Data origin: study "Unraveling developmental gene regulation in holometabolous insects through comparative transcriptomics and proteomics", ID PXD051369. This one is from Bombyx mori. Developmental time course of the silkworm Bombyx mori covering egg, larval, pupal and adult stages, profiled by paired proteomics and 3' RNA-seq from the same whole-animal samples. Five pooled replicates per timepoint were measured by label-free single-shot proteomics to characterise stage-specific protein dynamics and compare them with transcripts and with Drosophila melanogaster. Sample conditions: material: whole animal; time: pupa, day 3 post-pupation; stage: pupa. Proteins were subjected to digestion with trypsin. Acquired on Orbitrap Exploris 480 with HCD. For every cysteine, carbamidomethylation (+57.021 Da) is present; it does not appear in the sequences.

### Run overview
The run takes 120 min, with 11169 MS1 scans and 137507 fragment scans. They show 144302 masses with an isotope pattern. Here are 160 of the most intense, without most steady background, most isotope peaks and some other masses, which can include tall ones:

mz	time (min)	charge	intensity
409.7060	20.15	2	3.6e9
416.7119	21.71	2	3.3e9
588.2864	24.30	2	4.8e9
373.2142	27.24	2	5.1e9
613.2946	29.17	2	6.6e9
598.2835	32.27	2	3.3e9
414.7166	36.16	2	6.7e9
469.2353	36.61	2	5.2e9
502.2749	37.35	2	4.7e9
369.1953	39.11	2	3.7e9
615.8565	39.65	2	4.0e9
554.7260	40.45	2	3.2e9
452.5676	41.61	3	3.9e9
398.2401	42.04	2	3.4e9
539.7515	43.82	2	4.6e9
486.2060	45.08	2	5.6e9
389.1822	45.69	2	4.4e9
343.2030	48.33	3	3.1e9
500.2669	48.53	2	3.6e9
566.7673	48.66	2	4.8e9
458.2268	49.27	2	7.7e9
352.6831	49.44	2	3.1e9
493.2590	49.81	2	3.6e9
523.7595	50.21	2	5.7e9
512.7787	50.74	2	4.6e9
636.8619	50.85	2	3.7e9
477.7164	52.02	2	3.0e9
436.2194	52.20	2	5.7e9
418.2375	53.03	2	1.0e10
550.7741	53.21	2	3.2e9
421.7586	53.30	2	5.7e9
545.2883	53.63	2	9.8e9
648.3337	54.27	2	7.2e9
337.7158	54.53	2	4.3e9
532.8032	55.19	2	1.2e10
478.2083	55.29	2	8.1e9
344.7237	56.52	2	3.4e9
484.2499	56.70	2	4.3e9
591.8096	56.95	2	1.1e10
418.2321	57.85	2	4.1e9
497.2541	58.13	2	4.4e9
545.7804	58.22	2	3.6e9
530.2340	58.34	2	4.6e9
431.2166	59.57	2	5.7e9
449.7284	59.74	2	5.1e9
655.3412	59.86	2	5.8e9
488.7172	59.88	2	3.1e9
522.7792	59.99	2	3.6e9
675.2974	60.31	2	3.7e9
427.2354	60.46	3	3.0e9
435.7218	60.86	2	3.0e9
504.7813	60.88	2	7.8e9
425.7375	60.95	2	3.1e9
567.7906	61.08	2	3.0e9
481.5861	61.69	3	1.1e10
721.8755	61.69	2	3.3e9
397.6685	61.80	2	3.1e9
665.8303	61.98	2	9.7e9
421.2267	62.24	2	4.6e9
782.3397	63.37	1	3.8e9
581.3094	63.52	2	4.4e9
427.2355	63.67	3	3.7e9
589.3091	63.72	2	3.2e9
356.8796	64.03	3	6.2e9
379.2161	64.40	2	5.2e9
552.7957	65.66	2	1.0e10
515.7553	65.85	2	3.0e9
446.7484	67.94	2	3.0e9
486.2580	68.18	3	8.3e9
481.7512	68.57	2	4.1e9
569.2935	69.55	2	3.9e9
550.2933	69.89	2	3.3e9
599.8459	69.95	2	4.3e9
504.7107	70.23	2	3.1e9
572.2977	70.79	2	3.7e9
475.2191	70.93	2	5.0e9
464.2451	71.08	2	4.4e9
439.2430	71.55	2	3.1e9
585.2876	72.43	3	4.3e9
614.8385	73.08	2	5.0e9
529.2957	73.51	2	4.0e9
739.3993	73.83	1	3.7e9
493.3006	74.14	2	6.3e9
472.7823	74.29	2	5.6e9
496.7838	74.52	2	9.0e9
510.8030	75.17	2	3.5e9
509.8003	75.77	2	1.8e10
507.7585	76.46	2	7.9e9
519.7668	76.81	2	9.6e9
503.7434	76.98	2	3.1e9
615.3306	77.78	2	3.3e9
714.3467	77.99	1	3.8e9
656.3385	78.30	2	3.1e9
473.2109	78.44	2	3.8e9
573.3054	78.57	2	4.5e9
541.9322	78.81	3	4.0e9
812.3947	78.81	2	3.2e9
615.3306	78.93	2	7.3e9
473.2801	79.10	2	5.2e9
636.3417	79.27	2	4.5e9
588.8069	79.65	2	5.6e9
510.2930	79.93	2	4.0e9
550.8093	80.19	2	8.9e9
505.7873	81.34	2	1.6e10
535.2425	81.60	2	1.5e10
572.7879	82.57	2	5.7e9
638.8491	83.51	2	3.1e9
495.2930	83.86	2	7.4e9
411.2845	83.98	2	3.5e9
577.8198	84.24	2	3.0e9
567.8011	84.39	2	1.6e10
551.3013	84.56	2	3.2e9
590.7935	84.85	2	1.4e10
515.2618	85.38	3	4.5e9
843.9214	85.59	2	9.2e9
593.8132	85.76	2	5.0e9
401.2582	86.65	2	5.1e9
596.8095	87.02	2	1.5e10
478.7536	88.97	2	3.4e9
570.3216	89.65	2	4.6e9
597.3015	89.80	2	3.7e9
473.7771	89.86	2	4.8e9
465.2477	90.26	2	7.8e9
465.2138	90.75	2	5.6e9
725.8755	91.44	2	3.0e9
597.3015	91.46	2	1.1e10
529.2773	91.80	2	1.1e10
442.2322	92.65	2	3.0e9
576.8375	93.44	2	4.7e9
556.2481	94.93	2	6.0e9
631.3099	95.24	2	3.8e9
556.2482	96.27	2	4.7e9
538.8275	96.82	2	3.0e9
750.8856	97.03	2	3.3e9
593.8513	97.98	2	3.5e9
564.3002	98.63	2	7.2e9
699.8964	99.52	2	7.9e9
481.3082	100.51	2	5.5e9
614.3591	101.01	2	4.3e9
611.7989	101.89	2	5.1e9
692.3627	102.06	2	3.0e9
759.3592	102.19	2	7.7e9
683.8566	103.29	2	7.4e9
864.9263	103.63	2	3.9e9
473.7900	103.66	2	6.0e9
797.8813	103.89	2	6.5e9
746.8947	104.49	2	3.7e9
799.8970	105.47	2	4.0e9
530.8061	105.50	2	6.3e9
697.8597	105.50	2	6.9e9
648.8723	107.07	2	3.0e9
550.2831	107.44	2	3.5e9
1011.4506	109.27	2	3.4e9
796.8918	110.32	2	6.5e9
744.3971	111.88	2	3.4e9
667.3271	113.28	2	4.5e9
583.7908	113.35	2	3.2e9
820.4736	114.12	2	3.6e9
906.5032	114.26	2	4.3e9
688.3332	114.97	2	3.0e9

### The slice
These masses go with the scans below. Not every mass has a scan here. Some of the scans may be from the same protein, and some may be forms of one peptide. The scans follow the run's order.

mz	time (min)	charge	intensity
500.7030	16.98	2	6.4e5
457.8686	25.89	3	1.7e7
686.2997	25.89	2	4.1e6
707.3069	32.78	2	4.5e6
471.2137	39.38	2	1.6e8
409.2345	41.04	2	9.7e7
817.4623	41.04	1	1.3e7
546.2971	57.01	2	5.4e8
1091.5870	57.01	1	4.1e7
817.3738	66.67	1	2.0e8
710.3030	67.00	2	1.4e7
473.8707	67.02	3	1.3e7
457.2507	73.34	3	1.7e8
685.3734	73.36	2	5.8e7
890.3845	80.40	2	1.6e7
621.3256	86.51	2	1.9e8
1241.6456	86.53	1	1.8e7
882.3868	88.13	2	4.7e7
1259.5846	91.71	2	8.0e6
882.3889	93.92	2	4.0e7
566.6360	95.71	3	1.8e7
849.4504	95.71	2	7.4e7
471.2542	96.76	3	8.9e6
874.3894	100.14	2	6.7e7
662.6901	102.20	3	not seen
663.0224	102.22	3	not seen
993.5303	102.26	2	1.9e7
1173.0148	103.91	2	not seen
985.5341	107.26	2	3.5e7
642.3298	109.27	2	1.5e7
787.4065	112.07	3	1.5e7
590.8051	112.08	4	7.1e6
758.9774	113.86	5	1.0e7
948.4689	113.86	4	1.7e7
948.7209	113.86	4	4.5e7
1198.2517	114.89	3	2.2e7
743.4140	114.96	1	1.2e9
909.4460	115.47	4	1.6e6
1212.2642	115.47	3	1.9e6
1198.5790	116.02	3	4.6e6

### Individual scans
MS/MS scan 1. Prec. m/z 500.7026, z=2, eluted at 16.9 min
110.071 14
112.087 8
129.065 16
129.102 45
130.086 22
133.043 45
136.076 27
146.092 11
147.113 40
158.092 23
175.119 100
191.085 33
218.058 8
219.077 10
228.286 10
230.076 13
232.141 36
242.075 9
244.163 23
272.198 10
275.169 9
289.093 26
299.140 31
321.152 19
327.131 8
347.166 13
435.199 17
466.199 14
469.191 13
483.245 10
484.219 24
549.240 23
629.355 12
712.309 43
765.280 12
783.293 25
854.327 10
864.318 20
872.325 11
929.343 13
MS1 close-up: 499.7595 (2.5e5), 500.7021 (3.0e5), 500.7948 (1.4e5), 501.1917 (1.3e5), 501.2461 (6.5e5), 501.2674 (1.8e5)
Ranking:
#1 AGCYNCQK | 0.99
Fragment matches: 129.065 = b2, 129.102 = y1-H2O, 130.086 = y1-NH3, 133.043 = immonium C(cam), 136.076 = immonium Y, 147.113 = y1, 275.169 = y2, 289.093 = b3, 435.199 = y3, 549.240 = y4, 712.309 = y5, 872.325 = y6, 929.343 = y7

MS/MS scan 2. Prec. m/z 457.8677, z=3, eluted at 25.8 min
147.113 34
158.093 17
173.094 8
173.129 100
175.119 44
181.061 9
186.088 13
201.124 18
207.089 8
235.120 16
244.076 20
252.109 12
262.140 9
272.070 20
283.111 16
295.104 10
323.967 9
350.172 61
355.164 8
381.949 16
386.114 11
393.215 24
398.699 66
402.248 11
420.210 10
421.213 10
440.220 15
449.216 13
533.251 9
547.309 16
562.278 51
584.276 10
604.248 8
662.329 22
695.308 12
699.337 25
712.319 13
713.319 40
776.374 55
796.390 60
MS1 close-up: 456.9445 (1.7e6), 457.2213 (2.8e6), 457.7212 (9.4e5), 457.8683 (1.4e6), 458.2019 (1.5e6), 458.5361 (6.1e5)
Ranking:
#1 ECNATPHCINR | 0.99
Fragment matches: 158.093 = y1-NH3, 173.094 = internal AT, 175.119 = y1, 186.088 = internal NA, 235.120 = internal PH, 272.070 = b2-H2O, 350.172 = y5++, 386.114 = b3-H2O, 398.699 = y6++, 402.248 = y3, 440.220 = y7-H2O++, 533.251 = y9-NH3++, 562.278 = y4, 699.337 = y5, 796.390 = y6

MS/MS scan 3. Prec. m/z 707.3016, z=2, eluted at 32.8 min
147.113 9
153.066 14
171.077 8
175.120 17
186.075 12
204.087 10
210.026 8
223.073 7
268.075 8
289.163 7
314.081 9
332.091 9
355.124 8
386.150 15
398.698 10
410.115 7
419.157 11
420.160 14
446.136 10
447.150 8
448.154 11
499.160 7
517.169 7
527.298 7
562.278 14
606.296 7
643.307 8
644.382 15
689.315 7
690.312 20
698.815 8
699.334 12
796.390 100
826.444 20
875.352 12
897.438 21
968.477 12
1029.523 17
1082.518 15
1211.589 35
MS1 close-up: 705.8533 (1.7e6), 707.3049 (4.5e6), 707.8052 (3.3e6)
Against scan 2, the neutral mass is about 42.01 Da heavier. Shared peaks include scan 2's y1, y4, y5, y6 and y6++.
Ranking:
#1 (ac)-ECNATPHCINR | 0.85
Fragment matches: 175.120 = y1, 289.163 = y2, 314.081 = b2-H2O, 332.091 = b2, 398.698 = y6++, 446.136 = b3, 499.160 = b4-H2O, 517.169 = b4, 562.278 = y4, 699.334 = y5, 796.390 = y6, 897.438 = y7, 968.477 = y8, 1082.518 = y9

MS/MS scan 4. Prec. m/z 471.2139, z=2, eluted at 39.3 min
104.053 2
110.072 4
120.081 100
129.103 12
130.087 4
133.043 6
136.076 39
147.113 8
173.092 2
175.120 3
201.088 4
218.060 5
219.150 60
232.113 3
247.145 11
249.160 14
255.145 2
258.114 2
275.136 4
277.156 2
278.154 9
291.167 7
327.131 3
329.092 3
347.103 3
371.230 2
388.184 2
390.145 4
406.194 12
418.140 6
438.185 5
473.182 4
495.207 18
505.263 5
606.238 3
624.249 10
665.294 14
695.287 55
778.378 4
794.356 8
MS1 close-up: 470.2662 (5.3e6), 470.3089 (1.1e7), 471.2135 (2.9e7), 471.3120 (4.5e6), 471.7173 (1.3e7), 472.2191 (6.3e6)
Ranking:
#1 FVAEGCMK | 0.99
Fragment matches: 104.053 = immonium M, 120.081 = immonium F, 129.103 = y1-H2O, 130.087 = y1-NH3, 133.043 = immonium C(cam), 147.113 = y1, 173.092 = internal AE-CO, 201.088 = internal AE, 218.060 = internal GC, 219.150 = a2, 247.145 = b2, 278.154 = y2, 329.092 = internal EGC-H2O, 347.103 = internal EGC, 418.140 = internal AEGC, 438.185 = y3, 495.207 = y4, 606.238 = y5-H2O, 624.249 = y5, 695.287 = y6, 794.356 = y7
Looks chimeric with: YLCVDGSK [z=2] - 277.156 = b2, 291.167 = y3, 406.194 = y4, 505.263 = y5, 665.294 = y6, 778.378 = y7

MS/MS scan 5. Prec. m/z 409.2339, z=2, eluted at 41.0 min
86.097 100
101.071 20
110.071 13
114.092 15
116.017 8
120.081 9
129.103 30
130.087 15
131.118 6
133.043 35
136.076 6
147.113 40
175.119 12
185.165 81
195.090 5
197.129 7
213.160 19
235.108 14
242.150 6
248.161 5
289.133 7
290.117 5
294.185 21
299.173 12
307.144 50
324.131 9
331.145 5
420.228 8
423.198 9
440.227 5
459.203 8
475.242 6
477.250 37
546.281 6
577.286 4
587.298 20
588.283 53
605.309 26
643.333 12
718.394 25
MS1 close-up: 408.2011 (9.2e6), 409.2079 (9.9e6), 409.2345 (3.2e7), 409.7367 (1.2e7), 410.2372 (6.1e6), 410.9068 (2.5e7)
Ranking:
#1 VLQGLCK | 0.95
Fragment matches: 86.097 = immonium L/I, 101.071 = immonium Q, 129.103 = y1-H2O, 130.087 = y1-NH3, 133.043 = immonium C(cam), 147.113 = y1, 185.165 = a2, 213.160 = b2, 242.150 = internal LQ, 289.133 = y2-H2O, 290.117 = y2-NH3, 299.173 = internal LQG, 307.144 = y2, 331.145 = internal GLC, 420.228 = y3, 459.203 = internal QGLC, 477.250 = y4, 588.283 = y5-NH3, 605.309 = y5, 718.394 = y6

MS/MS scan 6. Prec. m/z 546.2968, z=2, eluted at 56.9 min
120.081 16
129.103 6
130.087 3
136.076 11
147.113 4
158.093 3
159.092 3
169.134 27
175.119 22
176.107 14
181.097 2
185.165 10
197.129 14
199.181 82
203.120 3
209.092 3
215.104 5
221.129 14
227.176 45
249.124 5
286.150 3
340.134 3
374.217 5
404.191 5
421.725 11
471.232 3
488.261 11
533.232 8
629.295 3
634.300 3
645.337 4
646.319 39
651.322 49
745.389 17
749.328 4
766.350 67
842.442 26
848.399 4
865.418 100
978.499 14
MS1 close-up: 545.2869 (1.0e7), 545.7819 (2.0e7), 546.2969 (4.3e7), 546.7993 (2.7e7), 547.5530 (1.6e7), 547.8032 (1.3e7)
Ranking:
#1 LLVDYNAQR | 0.99
Fragment matches: 136.076 = immonium Y, 158.093 = y1-NH3, 175.119 = y1, 199.181 = a2, 215.104 = internal VD, 227.176 = b2, 286.150 = y2-NH3, 374.217 = y3, 471.232 = y4-NH3, 488.261 = y4, 634.300 = y5-NH3, 651.322 = y5, 749.328 = y6-NH3, 766.350 = y6, 848.399 = y7-NH3, 865.418 = y7, 978.499 = y8

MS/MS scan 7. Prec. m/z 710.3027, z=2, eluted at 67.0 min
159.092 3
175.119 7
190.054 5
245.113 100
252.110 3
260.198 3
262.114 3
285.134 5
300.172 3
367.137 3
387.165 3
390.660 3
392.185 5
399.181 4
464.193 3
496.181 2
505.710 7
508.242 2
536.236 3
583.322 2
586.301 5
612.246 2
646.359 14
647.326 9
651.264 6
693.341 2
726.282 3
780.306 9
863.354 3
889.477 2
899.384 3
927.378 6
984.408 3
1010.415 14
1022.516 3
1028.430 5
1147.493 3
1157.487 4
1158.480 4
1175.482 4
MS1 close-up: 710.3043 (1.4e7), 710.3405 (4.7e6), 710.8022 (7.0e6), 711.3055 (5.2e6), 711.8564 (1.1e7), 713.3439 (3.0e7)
Ranking:
#1 FHNHDEFTFPE | 0.99
Fragment matches: 245.113 = y2, 252.110 = internal HN, 285.134 = b2, 367.137 = internal NHD, 390.660 = b6++, 392.185 = y3, 399.181 = b3, 464.193 = b7++, 496.181 = internal NHDE, 505.710 = b8-H2O++, 508.242 = a4, 536.236 = b4, 651.264 = b5, 780.306 = b6, 899.384 = a7, 927.378 = b7, 1010.415 = b8-H2O, 1028.430 = b8, 1147.493 = a9, 1157.487 = b9-H2O, 1158.480 = b9-NH3, 1175.482 = b9

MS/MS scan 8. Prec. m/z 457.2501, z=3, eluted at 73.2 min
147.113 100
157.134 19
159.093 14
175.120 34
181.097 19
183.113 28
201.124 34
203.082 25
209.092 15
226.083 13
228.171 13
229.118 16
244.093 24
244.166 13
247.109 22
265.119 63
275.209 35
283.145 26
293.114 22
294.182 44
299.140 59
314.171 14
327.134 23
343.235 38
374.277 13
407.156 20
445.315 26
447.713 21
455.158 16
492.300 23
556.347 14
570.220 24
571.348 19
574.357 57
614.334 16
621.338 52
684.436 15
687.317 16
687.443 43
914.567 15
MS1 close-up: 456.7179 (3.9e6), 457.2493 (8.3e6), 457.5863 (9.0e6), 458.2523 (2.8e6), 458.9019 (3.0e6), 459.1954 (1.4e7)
Ranking:
#1 YYENILEAVKK | 0.99
Fragment matches: 147.113 = y1, 275.209 = y2, 299.140 = a2, 314.171 = internal LEA, 327.134 = b2, 374.277 = y3, 407.156 = internal YEN, 445.315 = y4, 556.347 = y5-H2O, 570.220 = b4, 574.357 = y5, 687.443 = y6, 914.567 = y8

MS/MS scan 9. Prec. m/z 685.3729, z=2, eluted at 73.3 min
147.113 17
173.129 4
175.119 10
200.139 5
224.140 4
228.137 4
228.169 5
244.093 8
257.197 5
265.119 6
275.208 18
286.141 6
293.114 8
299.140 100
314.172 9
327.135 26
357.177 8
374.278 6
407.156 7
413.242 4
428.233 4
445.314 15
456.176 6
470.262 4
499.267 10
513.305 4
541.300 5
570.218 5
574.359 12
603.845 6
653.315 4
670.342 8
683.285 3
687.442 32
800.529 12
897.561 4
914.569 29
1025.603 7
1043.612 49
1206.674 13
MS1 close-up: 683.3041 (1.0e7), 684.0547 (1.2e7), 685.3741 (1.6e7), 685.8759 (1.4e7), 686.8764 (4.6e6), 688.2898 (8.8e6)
The same neutral mass as scan 8, in a different charge state and at about the same time. The peaks in common include scan 8's b4, y1, y2, y3, y4, y5, y6 and y8.
Ranking:
#1 YYENILEAVKK | 0.99
Fragment matches: 147.113 = y1, 200.139 = internal NI-CO, 228.137 = internal NI, 228.169 = internal VK, 244.093 = internal EN, 257.197 = y2-H2O, 265.119 = internal YE-CO, 275.208 = y2, 293.114 = internal YE, 299.140 = a2, 314.172 = internal LEA, 327.135 = b2, 357.177 = internal ENI, 374.278 = y3, 407.156 = internal YEN, 413.242 = internal LEAV, 445.314 = y4, 456.176 = b3, 470.262 = internal ENIL, 513.305 = y9-H2O++, 570.218 = b4, 574.359 = y5, 603.845 = y10++, 687.442 = y6, 800.529 = y7, 914.569 = y8, 1025.603 = y9-H2O, 1043.612 = y9, 1206.674 = y10

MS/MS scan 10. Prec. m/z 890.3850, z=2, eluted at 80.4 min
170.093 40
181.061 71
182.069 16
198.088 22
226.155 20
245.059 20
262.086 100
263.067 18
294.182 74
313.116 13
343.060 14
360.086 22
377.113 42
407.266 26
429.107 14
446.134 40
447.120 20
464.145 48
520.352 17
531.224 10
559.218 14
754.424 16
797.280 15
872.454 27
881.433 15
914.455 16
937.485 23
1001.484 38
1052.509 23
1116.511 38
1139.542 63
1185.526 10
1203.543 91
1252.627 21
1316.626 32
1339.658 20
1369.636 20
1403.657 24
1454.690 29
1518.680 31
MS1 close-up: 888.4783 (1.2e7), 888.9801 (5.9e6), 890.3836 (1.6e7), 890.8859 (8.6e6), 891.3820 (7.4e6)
Ranking:
#1 NM(ox)DSLSDSCSM(ox)LIFK | 0.99
Fragment matches: 198.088 = b2-CH4SO, 245.059 = b2-NH3, 262.086 = b2, 294.182 = y2, 313.116 = b3-CH4SO, 360.086 = b3-NH3, 377.113 = b3, 407.266 = y3, 446.134 = b4-H2O, 447.120 = b4-NH3, 464.145 = b4, 520.352 = y4, 559.218 = b5-H2O, 754.424 = y6, 914.455 = y7, 937.485 = y8-CH4SO, 1001.484 = y8, 1052.509 = y9-CH4SO, 1116.511 = y9, 1139.542 = y10-CH4SO, 1185.526 = y10-H2O, 1203.543 = y10, 1252.627 = y11-CH4SO, 1316.626 = y11, 1339.658 = y12-CH4SO, 1403.657 = y12, 1454.690 = y13-CH4SO, 1518.680 = y13

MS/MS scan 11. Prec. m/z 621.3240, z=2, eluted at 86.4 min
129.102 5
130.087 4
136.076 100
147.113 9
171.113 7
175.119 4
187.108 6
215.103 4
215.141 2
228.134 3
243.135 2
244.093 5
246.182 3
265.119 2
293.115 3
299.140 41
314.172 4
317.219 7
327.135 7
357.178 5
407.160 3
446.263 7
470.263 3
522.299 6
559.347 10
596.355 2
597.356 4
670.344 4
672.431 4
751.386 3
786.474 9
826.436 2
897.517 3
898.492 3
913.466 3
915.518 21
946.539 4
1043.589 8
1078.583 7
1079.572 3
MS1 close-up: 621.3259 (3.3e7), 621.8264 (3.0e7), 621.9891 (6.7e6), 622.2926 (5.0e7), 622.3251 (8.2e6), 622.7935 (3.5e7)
Relative to scan 8, the neutral mass is about 128.10 Da lighter. The peaks in common include scan 8's b2 and y1. Shifted by that mass: that scan's y3 to 246.182 (y2 here), y4 to 317.219 (y3 here), y5 to 446.263 (y4 here), y6 to 559.347 (y5 here), y8 to 786.474 (y7 here).
Ranking:
#1 YYENILEAVK | 0.99
Fragment matches: 129.102 = y1-H2O, 130.087 = y1-NH3, 136.076 = immonium Y, 147.113 = y1, 171.113 = internal AV, 215.141 = internal LE-CO, 228.134 = internal NI, 243.135 = internal LE, 244.093 = internal EN, 246.182 = y2, 265.119 = internal YE-CO, 293.115 = internal YE, 299.140 = a2, 314.172 = internal LEA, 317.219 = y3, 327.135 = b2, 357.178 = internal ENI, 407.160 = internal YEN, 446.263 = y4, 470.263 = internal ENIL, 559.347 = y5, 672.431 = y6, 786.474 = y7, 898.492 = y8-NH3, 915.518 = y8, 1078.583 = y9

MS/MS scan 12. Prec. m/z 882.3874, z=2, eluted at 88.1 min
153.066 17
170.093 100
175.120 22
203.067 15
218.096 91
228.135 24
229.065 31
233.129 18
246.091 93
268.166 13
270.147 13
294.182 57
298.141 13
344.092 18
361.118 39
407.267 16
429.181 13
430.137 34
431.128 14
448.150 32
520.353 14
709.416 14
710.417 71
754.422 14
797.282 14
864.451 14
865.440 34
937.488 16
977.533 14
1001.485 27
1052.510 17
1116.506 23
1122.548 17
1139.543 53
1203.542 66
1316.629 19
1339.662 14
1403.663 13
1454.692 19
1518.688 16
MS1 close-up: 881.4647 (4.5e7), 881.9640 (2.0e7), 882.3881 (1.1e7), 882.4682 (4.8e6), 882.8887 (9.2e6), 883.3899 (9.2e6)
Relative to scan 10, the neutral mass is about 16.00 Da lighter. Shared peaks include that scan's y4, y6, y8, y9, y10, y11, y12 and y13. Moved by the same mass: that scan's b2 to 246.091, b3 to 361.118, b4 to 448.150.
Ranking:
#1 NMDSLSDSCSM(ox)LIFK | 0.99
Fragment matches: 203.067 = internal DS, 218.096 = a2, 229.065 = b2-NH3, 246.091 = b2, 294.182 = y2, 344.092 = b3-NH3, 361.118 = b3, 407.267 = y3, 430.137 = b4-H2O, 431.128 = b4-NH3, 448.150 = b4, 520.353 = y4, 754.422 = y6, 937.488 = y8-CH4SO, 1001.485 = y8, 1052.510 = y9-CH4SO, 1116.506 = y9, 1139.543 = y10-CH4SO, 1203.542 = y10, 1316.629 = y11, 1339.662 = y12-CH4SO, 1403.663 = y12, 1454.692 = y13-CH4SO, 1518.688 = y13

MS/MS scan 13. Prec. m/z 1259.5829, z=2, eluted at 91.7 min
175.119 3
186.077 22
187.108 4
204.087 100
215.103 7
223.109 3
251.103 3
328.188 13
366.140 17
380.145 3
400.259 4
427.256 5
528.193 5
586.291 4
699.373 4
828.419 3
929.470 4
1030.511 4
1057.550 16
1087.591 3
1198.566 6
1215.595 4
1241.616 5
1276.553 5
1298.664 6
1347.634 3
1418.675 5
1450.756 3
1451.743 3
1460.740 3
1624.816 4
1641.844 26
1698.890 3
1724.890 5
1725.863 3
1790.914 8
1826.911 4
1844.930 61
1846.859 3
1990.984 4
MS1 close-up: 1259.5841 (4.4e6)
Ranking:
#1 DVLVAN(HexNAc2Hex2Fuc1)TTELEFYK | 0.90
Fragment matches: 186.077 = HexNAc-H2O oxonium, 187.108 = a2, 204.087 = HexNAc oxonium, 215.103 = b2, 328.188 = b3, 366.140 = HexHexNAc oxonium, 427.256 = b4, 528.193 = Hex2HexNAc oxonium, 586.291 = y4, 699.373 = y5, 828.419 = y6, 929.470 = y7, 1030.511 = y8, 1198.566 = y10-NH3, 1215.595 = y10, 1641.844 = Y0, 1844.930 = Y1, 1990.984 = Y1+Fuc

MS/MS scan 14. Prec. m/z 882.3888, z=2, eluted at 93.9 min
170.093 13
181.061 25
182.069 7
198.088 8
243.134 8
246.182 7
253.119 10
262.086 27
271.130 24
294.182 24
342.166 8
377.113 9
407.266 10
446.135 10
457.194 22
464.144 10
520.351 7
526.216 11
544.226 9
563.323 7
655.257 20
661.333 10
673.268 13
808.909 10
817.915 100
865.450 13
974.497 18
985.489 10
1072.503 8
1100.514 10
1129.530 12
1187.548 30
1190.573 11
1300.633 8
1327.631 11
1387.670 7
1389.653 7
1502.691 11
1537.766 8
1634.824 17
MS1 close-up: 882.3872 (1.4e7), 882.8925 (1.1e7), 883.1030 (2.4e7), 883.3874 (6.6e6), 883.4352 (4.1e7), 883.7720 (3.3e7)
The same precursor as scan 12, but 6 min later. A modification may sit on another residue here, which would move the fragments between the two sites. Shared peaks include scan 12's y2, y3 and y4.
Ranking:
#1 NM(ox)DSLSDSCSMLIFK | 0.99
Fragment matches: 198.088 = b2-CH4SO, 262.086 = b2, 294.182 = y2, 377.113 = b3, 407.266 = y3, 446.135 = b4-H2O, 464.144 = b4, 520.351 = y4, 985.489 = y8, 1100.514 = y9, 1187.548 = y10, 1300.633 = y11, 1387.670 = y12, 1502.691 = y13

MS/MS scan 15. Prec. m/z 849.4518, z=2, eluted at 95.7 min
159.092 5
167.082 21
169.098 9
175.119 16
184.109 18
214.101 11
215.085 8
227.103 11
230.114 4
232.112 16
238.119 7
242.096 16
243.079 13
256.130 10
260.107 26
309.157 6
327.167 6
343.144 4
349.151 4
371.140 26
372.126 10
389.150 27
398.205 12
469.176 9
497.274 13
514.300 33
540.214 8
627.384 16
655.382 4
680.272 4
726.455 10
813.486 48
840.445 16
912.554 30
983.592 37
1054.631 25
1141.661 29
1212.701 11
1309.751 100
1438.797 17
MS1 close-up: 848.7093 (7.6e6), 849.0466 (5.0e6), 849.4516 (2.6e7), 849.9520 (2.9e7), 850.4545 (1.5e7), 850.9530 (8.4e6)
Ranking:
#1 QMEPASAAVSVLPLER | 0.99
Fragment matches: 169.098 = internal PA, 175.119 = y1, 227.103 = internal EP, 230.114 = internal ASA, 232.112 = a2, 238.119 = internal PAS-H2O, 242.096 = b2-H2O, 243.079 = b2-NH3, 256.130 = internal PAS, 260.107 = b2, 327.167 = internal PASA, 371.140 = b3-H2O, 372.126 = b3-NH3, 389.150 = b3, 398.205 = internal PASAA, 469.176 = b4-NH3, 497.274 = y4-NH3, 514.300 = y4, 540.214 = b5-NH3, 627.384 = y5, 655.382 = y13++, 726.455 = y6, 813.486 = y7, 840.445 = p-H2O++, 912.554 = y8, 983.592 = y9, 1054.631 = y10, 1141.661 = y11, 1212.701 = y12, 1309.751 = y13, 1438.797 = y14

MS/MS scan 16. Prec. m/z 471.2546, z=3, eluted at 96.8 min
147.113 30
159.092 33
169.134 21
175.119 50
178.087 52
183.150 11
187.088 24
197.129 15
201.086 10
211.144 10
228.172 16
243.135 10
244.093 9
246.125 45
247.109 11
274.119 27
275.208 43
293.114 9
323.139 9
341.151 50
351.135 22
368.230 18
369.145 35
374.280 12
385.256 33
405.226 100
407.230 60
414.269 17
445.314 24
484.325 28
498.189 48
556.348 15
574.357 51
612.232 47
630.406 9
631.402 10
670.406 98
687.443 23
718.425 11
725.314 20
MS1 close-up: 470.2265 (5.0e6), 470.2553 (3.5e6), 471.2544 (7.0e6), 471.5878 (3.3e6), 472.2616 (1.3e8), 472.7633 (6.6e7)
Relative to scan 9, this peptide measures about 42.01 Da heavier. Recurring here: scan 9's y1, y2, y3, y4, y5 and y6. Moved by the same mass: scan 9's b2 to 369.145, b3 to 498.189, b4 to 612.232.
Ranking:
#1 (ac)-YYENILEAVKK | 0.90
Fragment matches: 147.113 = y1, 178.087 = a1, 201.086 = internal EA, 228.172 = internal VK, 243.135 = internal LE, 244.093 = internal EN, 275.208 = y2, 293.114 = internal YE, 341.151 = a2, 351.135 = b2-H2O, 369.145 = b2, 374.280 = y3, 445.314 = y4, 498.189 = b3, 556.348 = y5-H2O, 574.357 = y5, 612.232 = b4, 687.443 = y6, 725.314 = b5

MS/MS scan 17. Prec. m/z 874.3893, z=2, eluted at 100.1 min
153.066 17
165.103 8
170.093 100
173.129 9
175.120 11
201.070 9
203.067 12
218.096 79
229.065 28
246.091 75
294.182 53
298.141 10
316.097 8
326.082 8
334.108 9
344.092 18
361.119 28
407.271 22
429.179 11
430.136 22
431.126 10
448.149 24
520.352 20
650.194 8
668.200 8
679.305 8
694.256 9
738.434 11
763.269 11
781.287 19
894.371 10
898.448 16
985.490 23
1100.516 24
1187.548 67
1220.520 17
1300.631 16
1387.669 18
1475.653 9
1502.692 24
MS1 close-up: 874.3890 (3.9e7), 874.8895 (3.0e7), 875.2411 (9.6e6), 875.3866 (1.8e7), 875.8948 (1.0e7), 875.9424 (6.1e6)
Against scan 12, this peptide measures about 16.00 Da lighter. The peaks in common include that scan's b2, b3, b4, y2, y3 and y4. Shifted by that mass: that scan's y8 to 985.490, y9 to 1100.516, y10 to 1187.548, y11 to 1300.631, y12 to 1387.669.
Ranking:
#1 NMDSLSDSCSMLIFK | 0.99
Fragment matches: 203.067 = internal DS, 218.096 = a2, 229.065 = b2-NH3, 246.091 = b2, 294.182 = y2, 316.097 = internal MDS-H2O, 334.108 = internal MDS, 344.092 = b3-NH3, 361.119 = b3, 407.271 = y3, 430.136 = b4-H2O, 431.126 = b4-NH3, 448.149 = b4, 520.352 = y4, 898.448 = y7, 985.490 = y8, 1100.516 = y9, 1187.548 = y10, 1300.631 = y11, 1387.669 = y12, 1502.692 = y13

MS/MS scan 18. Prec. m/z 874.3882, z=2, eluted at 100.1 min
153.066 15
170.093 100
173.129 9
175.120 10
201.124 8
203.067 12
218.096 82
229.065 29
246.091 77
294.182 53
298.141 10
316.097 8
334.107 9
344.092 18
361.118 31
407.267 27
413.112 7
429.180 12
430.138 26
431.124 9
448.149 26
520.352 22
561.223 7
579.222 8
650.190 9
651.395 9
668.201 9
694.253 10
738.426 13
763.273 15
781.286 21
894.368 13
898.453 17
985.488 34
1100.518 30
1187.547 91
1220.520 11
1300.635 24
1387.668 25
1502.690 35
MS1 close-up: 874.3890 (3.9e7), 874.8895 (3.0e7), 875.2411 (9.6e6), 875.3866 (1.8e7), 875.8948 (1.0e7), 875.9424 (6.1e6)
Same precursor as scan 17 and at about the same time. Shared peaks include scan 17's y4, y7, y8, y9, y10, y11, y12 and y13.
Ranking:
#1 NMDSLSDSCSMLIFK | 0.99
Fragment matches: 173.129 = internal SL-CO, 201.124 = internal SL, 203.067 = internal DS, 218.096 = a2, 229.065 = b2-NH3, 246.091 = b2, 294.182 = y2, 316.097 = internal MDS-H2O, 334.107 = internal MDS, 344.092 = b3-NH3, 361.118 = b3, 407.267 = y3, 430.138 = b4-H2O, 431.124 = b4-NH3, 448.149 = b4, 520.352 = y4, 651.395 = y5, 738.426 = y6, 898.453 = y7, 985.488 = y8, 1100.518 = y9, 1187.547 = y10, 1300.635 = y11, 1387.668 = y12, 1502.690 = y13

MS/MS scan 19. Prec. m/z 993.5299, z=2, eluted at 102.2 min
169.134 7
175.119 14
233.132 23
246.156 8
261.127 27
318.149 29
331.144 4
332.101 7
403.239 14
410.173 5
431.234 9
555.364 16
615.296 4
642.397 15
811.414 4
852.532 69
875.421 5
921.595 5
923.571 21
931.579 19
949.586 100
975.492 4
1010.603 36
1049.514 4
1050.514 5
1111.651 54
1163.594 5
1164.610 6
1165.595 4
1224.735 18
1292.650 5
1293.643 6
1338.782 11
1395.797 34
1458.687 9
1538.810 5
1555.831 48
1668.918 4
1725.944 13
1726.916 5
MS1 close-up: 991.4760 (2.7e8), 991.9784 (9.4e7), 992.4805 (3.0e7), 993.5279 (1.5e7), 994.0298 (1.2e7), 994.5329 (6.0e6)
Ranking:
#1 M(ox)IGICGNLTSAPISPLVAR | 0.99
Fragment matches: 175.119 = y1, 233.132 = a2, 246.156 = y2, 261.127 = b2, 318.149 = b3, 331.144 = internal GIC, 332.101 = internal CGN, 403.239 = a4, 431.234 = b4, 555.364 = y5, 642.397 = y6, 811.414 = b8-CH4SO, 852.532 = y8, 875.421 = b8, 923.571 = y9, 1010.603 = y10, 1111.651 = y11, 1224.735 = y12, 1338.782 = y13, 1395.797 = y14, 1538.810 = y15-NH3, 1555.831 = y15, 1668.918 = y16, 1725.944 = y17

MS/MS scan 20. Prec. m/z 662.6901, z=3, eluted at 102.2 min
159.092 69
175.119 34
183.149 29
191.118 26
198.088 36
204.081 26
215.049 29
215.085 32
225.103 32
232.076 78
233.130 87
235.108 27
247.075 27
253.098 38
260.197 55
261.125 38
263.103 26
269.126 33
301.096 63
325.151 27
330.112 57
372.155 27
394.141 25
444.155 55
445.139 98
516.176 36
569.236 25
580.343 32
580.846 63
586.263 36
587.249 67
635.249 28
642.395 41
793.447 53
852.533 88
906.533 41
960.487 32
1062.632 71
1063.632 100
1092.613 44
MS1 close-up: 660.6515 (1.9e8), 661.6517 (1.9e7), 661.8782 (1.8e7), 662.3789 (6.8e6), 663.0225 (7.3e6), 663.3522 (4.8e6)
The same neutral mass as scan 19, at another charge and at about the same time. The peaks in common include scan 19's b2, y1, y6 and y8.
Ranking:
#1 M(ox)IGICGNLTSAPISPLVAR | 0.60
Fragment matches: 175.119 = y1, 233.130 = a2, 261.125 = b2, 642.395 = y6, 852.533 = y8, 906.533 = y9-NH3

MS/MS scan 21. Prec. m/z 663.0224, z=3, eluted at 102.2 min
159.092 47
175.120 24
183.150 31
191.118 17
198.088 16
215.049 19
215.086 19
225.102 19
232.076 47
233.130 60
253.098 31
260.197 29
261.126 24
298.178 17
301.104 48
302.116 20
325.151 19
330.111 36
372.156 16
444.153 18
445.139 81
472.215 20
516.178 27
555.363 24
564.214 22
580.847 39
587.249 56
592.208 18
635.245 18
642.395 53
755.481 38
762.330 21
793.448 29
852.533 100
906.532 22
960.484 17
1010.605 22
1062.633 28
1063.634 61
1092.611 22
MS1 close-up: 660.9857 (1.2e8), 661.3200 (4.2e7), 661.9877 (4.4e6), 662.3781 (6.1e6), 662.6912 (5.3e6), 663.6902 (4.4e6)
Ranking:
#1 M(ox)IGICGNLTSAPISPLVAR with an M+1 precursor | 0.90
Fragment matches: 175.120 = y1, 233.130 = a2, 261.126 = b2, 298.178 = internal PIS, 555.363 = y5, 642.395 = y6, 755.481 = y7, 762.330 = b7, 852.533 = y8, 1010.605 = y10

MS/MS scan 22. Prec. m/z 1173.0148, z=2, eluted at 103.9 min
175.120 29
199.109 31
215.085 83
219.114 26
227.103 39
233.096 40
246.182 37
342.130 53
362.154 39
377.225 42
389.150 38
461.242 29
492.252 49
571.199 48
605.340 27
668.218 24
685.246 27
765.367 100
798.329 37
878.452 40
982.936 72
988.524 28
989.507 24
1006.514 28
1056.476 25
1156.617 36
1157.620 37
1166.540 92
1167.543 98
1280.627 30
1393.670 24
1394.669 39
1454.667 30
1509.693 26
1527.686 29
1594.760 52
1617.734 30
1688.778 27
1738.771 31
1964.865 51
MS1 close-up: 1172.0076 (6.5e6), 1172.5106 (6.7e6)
Ranking:
#1 MTFPEDNDN(deam)ICQICLDMVK with an M+1 precursor | 0.50
#2 MTFPEDN(deam)DNICQICLDMVK with an M+1 precursor | 0.40
Fragment matches for the first candidate: 199.109 = internal PE-CO, 215.085 = b2-H2O, 227.103 = internal PE, 233.096 = b2, 246.182 = y2, 342.130 = internal PED, 362.154 = b3-H2O, 377.225 = y3, 389.150 = internal N(deam)IC, 492.252 = y4, 605.340 = y5, 765.367 = y6, 878.452 = y7, 982.936 = y16++, 989.507 = y8-NH3, 1006.514 = y8, 1056.476 = y17++, 1166.540 = y9, 1167.543 = y9 isotope, 1394.669 = y11, 1509.693 = y12, 1738.771 = y14, 1964.865 = y16

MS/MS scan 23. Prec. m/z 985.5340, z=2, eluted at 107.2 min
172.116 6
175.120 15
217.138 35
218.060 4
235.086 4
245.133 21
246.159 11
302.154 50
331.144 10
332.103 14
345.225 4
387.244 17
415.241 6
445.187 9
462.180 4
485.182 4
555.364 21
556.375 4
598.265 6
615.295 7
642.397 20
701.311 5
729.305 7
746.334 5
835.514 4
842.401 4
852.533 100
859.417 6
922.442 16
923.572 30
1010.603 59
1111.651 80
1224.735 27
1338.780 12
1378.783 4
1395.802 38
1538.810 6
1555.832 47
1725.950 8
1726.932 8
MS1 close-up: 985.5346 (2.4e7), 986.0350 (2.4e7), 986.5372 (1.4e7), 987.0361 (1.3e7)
Compared with scan 19, this peptide measures about 15.99 Da lighter. The peaks in common include scan 19's y9, y10, y11, y12, y13, y14, y15 and y17. Shifted by that mass: scan 19's b2 to 245.133, b3 to 302.154, b4 to 415.241, b8 to 859.417.
Ranking:
#1 MIGICGNLTSAPISPLVAR | 0.99
Fragment matches: 175.120 = y1, 217.138 = a2, 218.060 = internal CG, 245.133 = b2, 246.159 = y2, 302.154 = b3, 331.144 = internal GIC, 332.103 = internal CGN, 345.225 = y3, 387.244 = a4, 415.241 = b4, 445.187 = internal ICGN, 555.364 = y5, 642.397 = y6, 729.305 = b7-NH3, 746.334 = b7, 835.514 = y8-NH3, 842.401 = b8-NH3, 852.533 = y8, 859.417 = b8, 923.572 = y9, 1010.603 = y10, 1111.651 = y11, 1224.735 = y12, 1338.780 = y13, 1378.783 = y14-NH3, 1395.802 = y14, 1538.810 = y15-NH3, 1555.832 = y15, 1725.950 = y17

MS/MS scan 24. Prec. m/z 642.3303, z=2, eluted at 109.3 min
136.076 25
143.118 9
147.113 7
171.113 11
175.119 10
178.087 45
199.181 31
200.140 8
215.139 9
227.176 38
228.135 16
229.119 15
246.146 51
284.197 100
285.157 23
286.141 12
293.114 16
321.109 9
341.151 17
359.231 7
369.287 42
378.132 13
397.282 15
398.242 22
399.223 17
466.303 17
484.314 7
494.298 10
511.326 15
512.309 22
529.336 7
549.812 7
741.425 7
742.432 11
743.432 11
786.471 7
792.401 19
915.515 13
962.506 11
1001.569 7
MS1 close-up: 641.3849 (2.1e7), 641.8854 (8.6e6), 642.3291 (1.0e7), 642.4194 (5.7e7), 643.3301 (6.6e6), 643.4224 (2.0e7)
Ranking:
#1 (ac)-YYENILEAVK | 0.40
Fragment matches: 136.076 = immonium Y, 147.113 = y1, 178.087 = a1, 341.151 = a2, 786.471 = y7, 915.515 = y8

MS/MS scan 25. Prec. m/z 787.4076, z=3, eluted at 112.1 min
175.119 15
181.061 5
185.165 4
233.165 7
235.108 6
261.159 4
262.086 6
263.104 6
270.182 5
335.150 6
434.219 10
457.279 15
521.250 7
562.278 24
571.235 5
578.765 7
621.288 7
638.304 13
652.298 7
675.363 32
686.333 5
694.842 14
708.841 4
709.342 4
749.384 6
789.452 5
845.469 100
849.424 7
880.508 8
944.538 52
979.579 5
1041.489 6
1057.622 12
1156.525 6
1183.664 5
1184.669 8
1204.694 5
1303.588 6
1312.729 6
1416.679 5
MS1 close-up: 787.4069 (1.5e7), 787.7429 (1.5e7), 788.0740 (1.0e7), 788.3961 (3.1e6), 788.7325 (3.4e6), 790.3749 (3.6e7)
Ranking:
#1 KFDETKYEDFLVGLLQVCR | 0.99
Fragment matches: 175.119 = y1, 233.165 = internal FL-CO, 235.108 = internal FD-CO, 261.159 = internal FL, 263.104 = internal FD, 270.182 = internal LVG, 335.150 = y2, 434.219 = y3, 521.250 = b8++, 562.278 = y4, 578.765 = b9++, 621.288 = b5, 652.298 = b10++, 675.363 = y5, 708.841 = b11++, 709.342 = b11++ isotope, 749.384 = b6, 845.469 = y7, 944.538 = y8, 1041.489 = b8, 1057.622 = y9, 1156.525 = b9, 1204.694 = y10, 1303.588 = b10, 1416.679 = b11

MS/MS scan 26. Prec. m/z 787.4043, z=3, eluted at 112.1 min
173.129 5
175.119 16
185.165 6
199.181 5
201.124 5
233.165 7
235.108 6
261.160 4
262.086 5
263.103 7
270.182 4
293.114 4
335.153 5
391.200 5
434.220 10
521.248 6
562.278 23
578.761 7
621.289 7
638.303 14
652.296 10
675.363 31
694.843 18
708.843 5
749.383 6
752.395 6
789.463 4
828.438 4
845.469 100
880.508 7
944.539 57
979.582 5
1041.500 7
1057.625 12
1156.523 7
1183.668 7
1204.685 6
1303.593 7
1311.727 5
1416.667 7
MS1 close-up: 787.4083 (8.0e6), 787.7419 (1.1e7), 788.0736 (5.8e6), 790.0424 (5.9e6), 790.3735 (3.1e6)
Same precursor as scan 25 and at about the same time. The peaks in common include that scan's y2, y3, y4, y5, y7, y8, y9 and y10.
Ranking:
#1 KFDETKYEDFLVGLLQVCR | 0.99
Fragment matches: 175.119 = y1, 233.165 = internal FL-CO, 235.108 = internal FD-CO, 261.160 = internal FL, 263.103 = internal FD, 270.182 = internal LVG, 293.114 = internal YE, 335.153 = y2, 391.200 = b3, 434.220 = y3, 521.248 = b8++, 562.278 = y4, 578.761 = b9++, 621.289 = b5, 652.296 = b10++, 675.363 = y5, 708.843 = b11++, 749.383 = b6, 828.438 = y7-NH3, 845.469 = y7, 944.539 = y8, 1041.500 = b8, 1057.625 = y9, 1156.523 = b9, 1204.685 = y10, 1303.593 = b10, 1416.667 = b11

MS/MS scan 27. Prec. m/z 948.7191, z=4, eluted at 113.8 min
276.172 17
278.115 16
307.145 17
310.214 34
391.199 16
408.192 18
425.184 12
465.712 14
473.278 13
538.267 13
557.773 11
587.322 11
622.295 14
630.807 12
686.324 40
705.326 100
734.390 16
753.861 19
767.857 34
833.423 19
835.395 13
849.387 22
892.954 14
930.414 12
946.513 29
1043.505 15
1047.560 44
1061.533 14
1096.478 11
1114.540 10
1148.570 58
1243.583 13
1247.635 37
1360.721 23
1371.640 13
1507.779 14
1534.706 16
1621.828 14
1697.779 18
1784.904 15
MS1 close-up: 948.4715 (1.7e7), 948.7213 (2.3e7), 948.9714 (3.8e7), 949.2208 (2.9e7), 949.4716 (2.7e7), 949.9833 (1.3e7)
Ranking:
#1 FKDECLHLAEQYYPVIYNFLVSDLKPAETCK with an M+1 precursor | 0.99
Fragment matches: 276.172 = b2, 278.115 = internal YN, 307.145 = y2, 310.214 = internal PVI, 391.199 = b3, 408.192 = y3, 425.184 = internal YNF, 465.712 = b7++, 473.278 = internal YPVI, 538.267 = internal IYNF, 557.773 = b9++, 587.322 = internal PVIYN, 622.295 = b10++, 686.324 = b11++, 705.326 = y6, 734.390 = internal PVIYNF, 767.857 = b12++, 833.423 = y7, 849.387 = b13++, 892.954 = y15++, 930.414 = b7, 946.513 = y8, 1043.505 = b8, 1047.560 = y18++, 1061.533 = y9, 1114.540 = b9, 1148.570 = y10, 1243.583 = b10, 1247.635 = y11, 1360.721 = y12, 1371.640 = b11, 1507.779 = y13, 1534.706 = b12, 1621.828 = y14, 1697.779 = b13, 1784.904 = y15

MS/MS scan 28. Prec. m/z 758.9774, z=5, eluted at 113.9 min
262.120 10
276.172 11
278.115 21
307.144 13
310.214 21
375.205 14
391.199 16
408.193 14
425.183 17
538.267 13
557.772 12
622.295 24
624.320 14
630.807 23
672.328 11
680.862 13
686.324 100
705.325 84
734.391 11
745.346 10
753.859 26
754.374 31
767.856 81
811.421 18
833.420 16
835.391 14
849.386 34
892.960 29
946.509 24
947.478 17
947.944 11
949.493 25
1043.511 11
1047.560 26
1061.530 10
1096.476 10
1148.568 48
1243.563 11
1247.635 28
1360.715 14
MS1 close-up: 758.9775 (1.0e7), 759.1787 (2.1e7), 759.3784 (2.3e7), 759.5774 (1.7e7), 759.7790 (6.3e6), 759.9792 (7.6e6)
Ranking:
#1 FKDECLHLAEQYYPVIYNFLVSDLKPAETCK | 0.99
Fragment matches: 262.120 = internal NF, 276.172 = b2, 278.115 = internal YN, 307.144 = y2, 310.214 = internal PVI, 375.205 = internal NFL, 391.199 = b3, 408.193 = y3, 425.183 = internal YNF, 538.267 = internal IYNF, 557.772 = b9++, 622.295 = b10++, 624.320 = y11++, 680.862 = y12++, 686.324 = b11++, 705.325 = y6, 734.391 = internal PVIYNF, 767.856 = b12++, 811.421 = y14++, 833.420 = y7, 849.386 = b13++, 892.960 = y15++, 946.509 = y8, 949.493 = y16++, 1043.511 = b8, 1047.560 = y18++, 1061.530 = y9, 1148.568 = y10, 1247.635 = y11, 1360.715 = y12

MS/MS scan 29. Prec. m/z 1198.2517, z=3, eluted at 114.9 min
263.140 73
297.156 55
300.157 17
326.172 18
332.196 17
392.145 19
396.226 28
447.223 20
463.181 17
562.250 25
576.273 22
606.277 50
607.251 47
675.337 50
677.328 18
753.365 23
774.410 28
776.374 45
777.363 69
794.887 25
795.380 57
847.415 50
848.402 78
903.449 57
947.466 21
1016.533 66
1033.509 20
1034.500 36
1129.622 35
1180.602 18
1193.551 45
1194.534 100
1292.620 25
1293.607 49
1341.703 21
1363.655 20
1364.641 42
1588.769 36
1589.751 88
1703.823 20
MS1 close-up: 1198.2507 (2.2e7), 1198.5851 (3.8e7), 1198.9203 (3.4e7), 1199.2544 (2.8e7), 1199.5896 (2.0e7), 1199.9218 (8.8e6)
Ranking:
#1 LADEFVVELIETLASEMNPQAVCSVAGLCNNAK | 0.99
Fragment matches: 297.156 = internal PQA, 300.157 = b3, 332.196 = y3, 392.145 = internal DEF, 396.226 = internal PQAV, 576.273 = b5, 606.277 = y5, 675.337 = b6, 774.410 = b7, 776.374 = y7, 794.887 = y15++, 847.415 = y8, 903.449 = b8, 1016.533 = b9, 1033.509 = y10, 1129.622 = b10, 1193.551 = y11, 1292.620 = y12, 1341.703 = b12-H2O, 1363.655 = y13, 1588.769 = y15

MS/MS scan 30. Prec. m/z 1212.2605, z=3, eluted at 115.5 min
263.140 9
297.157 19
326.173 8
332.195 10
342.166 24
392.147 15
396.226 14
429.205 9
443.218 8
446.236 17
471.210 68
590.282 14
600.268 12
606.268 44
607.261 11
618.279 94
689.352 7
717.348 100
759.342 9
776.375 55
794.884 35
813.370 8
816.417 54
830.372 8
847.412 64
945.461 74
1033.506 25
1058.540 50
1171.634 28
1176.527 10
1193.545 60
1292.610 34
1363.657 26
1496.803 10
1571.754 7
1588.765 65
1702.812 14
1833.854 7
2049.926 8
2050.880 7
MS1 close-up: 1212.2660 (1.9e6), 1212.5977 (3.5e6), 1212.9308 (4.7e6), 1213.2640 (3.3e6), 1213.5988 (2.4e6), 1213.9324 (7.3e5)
Compared with scan 29, this peptide measures about 42.03 Da heavier. The peaks in common include that scan's y7, y8, y10, y11, y12, y13, y15 and y15++. Shifted by that mass: that scan's b6 to 717.348, b7 to 816.417, b8 to 945.461, b9 to 1058.540, b10 to 1171.634.
Ranking:
#1 (ac)-LADEFVVELIETLASEMNPQAVCSVAGLCNNAK | 0.90
Fragment matches: 297.157 = internal PQA, 332.195 = y3, 342.166 = b3, 392.147 = internal DEF, 396.226 = internal PQAV, 429.205 = y4-NH3, 443.218 = a4, 446.236 = y4, 471.210 = b4, 590.282 = a5, 600.268 = b5-H2O, 606.268 = y5, 618.279 = b5, 689.352 = a6, 717.348 = b6, 759.342 = y7-NH3, 776.375 = y7, 794.884 = y15++, 816.417 = b7, 847.412 = y8, 945.461 = b8, 1033.506 = y10, 1058.540 = b9, 1171.634 = b10, 1176.527 = y11-NH3, 1193.545 = y11, 1292.610 = y12, 1363.657 = y13, 1496.803 = b13-H2O, 1571.754 = y15-NH3, 1588.765 = y15, 1702.812 = y16, 1833.854 = y17, 2049.926 = y19

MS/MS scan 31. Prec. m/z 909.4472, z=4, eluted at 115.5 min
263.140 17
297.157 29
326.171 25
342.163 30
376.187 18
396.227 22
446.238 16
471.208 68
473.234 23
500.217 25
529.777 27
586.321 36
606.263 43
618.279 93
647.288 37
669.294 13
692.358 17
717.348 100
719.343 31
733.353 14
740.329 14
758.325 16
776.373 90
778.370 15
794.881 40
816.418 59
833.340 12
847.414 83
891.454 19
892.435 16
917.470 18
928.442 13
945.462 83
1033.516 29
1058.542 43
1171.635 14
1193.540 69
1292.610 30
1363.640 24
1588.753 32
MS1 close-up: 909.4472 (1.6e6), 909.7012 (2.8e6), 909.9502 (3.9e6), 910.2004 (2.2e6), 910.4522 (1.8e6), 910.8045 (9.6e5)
Same neutral mass as scan 30, in a different charge state and at about the same time. Recurring here: scan 30's y7, y8, y10, y11, y12, y13, y15 and y15++.
Ranking:
#1 (ac)-LADEFVVELIETLASEMNPQAVCSVAGLCNNAK | 0.90
Fragment matches: 297.157 = internal PQA, 342.163 = b3, 376.187 = internal EFV, 396.227 = internal PQAV, 446.238 = y4, 471.208 = b4, 606.263 = y5, 618.279 = b5, 717.348 = b6, 719.343 = y6, 776.373 = y7, 794.881 = y15++, 816.418 = b7, 847.414 = y8, 945.462 = b8, 1033.516 = y10, 1058.542 = b9, 1171.635 = b10, 1193.540 = y11, 1292.610 = y12, 1363.640 = y13, 1588.753 = y15

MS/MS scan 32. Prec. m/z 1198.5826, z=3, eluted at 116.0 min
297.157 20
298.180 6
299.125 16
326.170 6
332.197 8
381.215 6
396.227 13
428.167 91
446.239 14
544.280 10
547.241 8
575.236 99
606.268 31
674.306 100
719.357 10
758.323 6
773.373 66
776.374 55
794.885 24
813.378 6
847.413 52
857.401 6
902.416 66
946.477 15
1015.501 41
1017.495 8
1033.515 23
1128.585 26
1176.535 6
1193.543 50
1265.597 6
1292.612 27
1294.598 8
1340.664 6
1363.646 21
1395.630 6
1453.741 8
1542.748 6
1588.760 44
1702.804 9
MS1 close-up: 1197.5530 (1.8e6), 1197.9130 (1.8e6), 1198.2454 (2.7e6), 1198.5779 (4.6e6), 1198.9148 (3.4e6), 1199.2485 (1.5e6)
Ranking:
#1 LADEFVVELIETLASEMNPQAVCSVAGLCNNAK with an M+1 precursor | 0.85
#2 LADEFVVELIETLASEMN(deam)PQAVCSVAGLCNNAK | 0.05
Fragment matches for the first candidate: 297.157 = internal PQA, 332.197 = y3, 396.227 = internal PQAV, 446.239 = y4, 606.268 = y5, 719.357 = y6, 776.374 = y7, 794.885 = y15++, 847.413 = y8, 946.477 = y9, 1015.501 = y10-H2O, 1033.515 = y10, 1193.543 = y11, 1292.612 = y12, 1363.646 = y13, 1588.760 = y15, 1702.804 = y16

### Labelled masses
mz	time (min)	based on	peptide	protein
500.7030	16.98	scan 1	AGCYNCQK	Saposin-like protein (E7E2K2)
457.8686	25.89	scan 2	ECNATPHCINR	Saposin-like protein (E7E2K2)
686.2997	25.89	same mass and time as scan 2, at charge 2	ECNATPHCINR	Saposin-like protein (E7E2K2)
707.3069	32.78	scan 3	(ac)-ECNATPHCINR	Saposin-like protein (E7E2K2)
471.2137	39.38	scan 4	FVAEGCMK	Saposin-like protein (E7E2K2)
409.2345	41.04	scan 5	VLQGLCK	Saposin-like protein (E7E2K2)
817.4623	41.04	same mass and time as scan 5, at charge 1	VLQGLCK	Saposin-like protein (E7E2K2)
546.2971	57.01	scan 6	LLVDYNAQR	Saposin-like protein (E7E2K2)
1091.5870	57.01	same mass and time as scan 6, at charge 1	LLVDYNAQR	Saposin-like protein (E7E2K2)
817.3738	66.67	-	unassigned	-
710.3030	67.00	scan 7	FHNHDEFTFPE	Saposin-like protein (E7E2K2)
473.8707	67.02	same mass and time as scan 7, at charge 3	FHNHDEFTFPE	Saposin-like protein (E7E2K2)
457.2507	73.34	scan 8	YYENILEAVKK	Saposin-like protein (E7E2K2)
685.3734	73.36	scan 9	YYENILEAVKK	Saposin-like protein (E7E2K2)
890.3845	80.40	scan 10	NM(ox)DSLSDSCSM(ox)LIFK	Saposin-like protein (E7E2K2)
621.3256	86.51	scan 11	YYENILEAVK	Saposin-like protein (E7E2K2)
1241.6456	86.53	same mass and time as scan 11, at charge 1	YYENILEAVK	Saposin-like protein (E7E2K2)
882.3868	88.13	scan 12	NMDSLSDSCSM(ox)LIFK	Saposin-like protein (E7E2K2)
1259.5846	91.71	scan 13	DVLVAN(HexNAc2Hex2Fuc1)TTELEFYK	Saposin-like protein (E7E2K2)
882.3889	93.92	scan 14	NM(ox)DSLSDSCSMLIFK	Saposin-like protein (E7E2K2)
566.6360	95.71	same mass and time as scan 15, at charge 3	QMEPASAAVSVLPLER	Saposin-like protein (E7E2K2)
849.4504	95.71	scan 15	QMEPASAAVSVLPLER	Saposin-like protein (E7E2K2)
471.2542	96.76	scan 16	(ac)-YYENILEAVKK	Saposin-like protein (E7E2K2)
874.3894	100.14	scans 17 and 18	NMDSLSDSCSMLIFK	Saposin-like protein (E7E2K2)
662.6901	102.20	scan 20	M(ox)IGICGNLTSAPISPLVAR (uncertain)	Saposin-like protein (E7E2K2), if the peptide is right
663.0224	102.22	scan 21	M(ox)IGICGNLTSAPISPLVAR with an M+1 precursor	Saposin-like protein (E7E2K2)
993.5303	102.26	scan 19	M(ox)IGICGNLTSAPISPLVAR	Saposin-like protein (E7E2K2)
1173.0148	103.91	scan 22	MTFPEDNDN(deam)ICQICLDMVK with an M+1 precursor (uncertain)	Saposin-like protein (E7E2K2)
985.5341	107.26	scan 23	MIGICGNLTSAPISPLVAR	Saposin-like protein (E7E2K2)
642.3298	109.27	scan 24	(ac)-YYENILEAVK (only a guess)	Saposin-like protein (E7E2K2), if the peptide is right
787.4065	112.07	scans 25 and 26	KFDETKYEDFLVGLLQVCR	Saposin-like protein (E7E2K2)
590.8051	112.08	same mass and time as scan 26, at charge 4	KFDETKYEDFLVGLLQVCR	Saposin-like protein (E7E2K2)
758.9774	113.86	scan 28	FKDECLHLAEQYYPVIYNFLVSDLKPAETCK	Saposin-like protein (E7E2K2)
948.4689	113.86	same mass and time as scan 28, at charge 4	FKDECLHLAEQYYPVIYNFLVSDLKPAETCK	Saposin-like protein (E7E2K2)
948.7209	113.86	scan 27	FKDECLHLAEQYYPVIYNFLVSDLKPAETCK with an M+1 precursor	Saposin-like protein (E7E2K2)
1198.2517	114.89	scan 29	LADEFVVELIETLASEMNPQAVCSVAGLCNNAK	Saposin-like protein (E7E2K2)
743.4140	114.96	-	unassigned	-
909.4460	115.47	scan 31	(ac)-LADEFVVELIETLASEMNPQAVCSVAGLCNNAK	Saposin-like protein (E7E2K2)
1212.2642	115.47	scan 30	(ac)-LADEFVVELIETLASEMNPQAVCSVAGLCNNAK	Saposin-like protein (E7E2K2)
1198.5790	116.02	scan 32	LADEFVVELIETLASEMNPQAVCSVAGLCNNAK with an M+1 precursor	Saposin-like protein (E7E2K2)

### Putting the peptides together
- Scans 1, 2, 3, 4, 5, 6, 7, 8, 9, 10, 11, 12, 13, 14, 15, 16, 17, 18, 19, 21, 22, 23, 25, 26, 27, 28, 29, 30, 31 and 32: 16 peptides of Saposin-like protein (E7E2K2). These scans cover residues 192-202, 207-225, 255-295, 299-307, 311-318, 326-370, 388-398, 423-443, 448-497 and 523-538 of its 965 residues. Scans 20 and 24 may belong here too.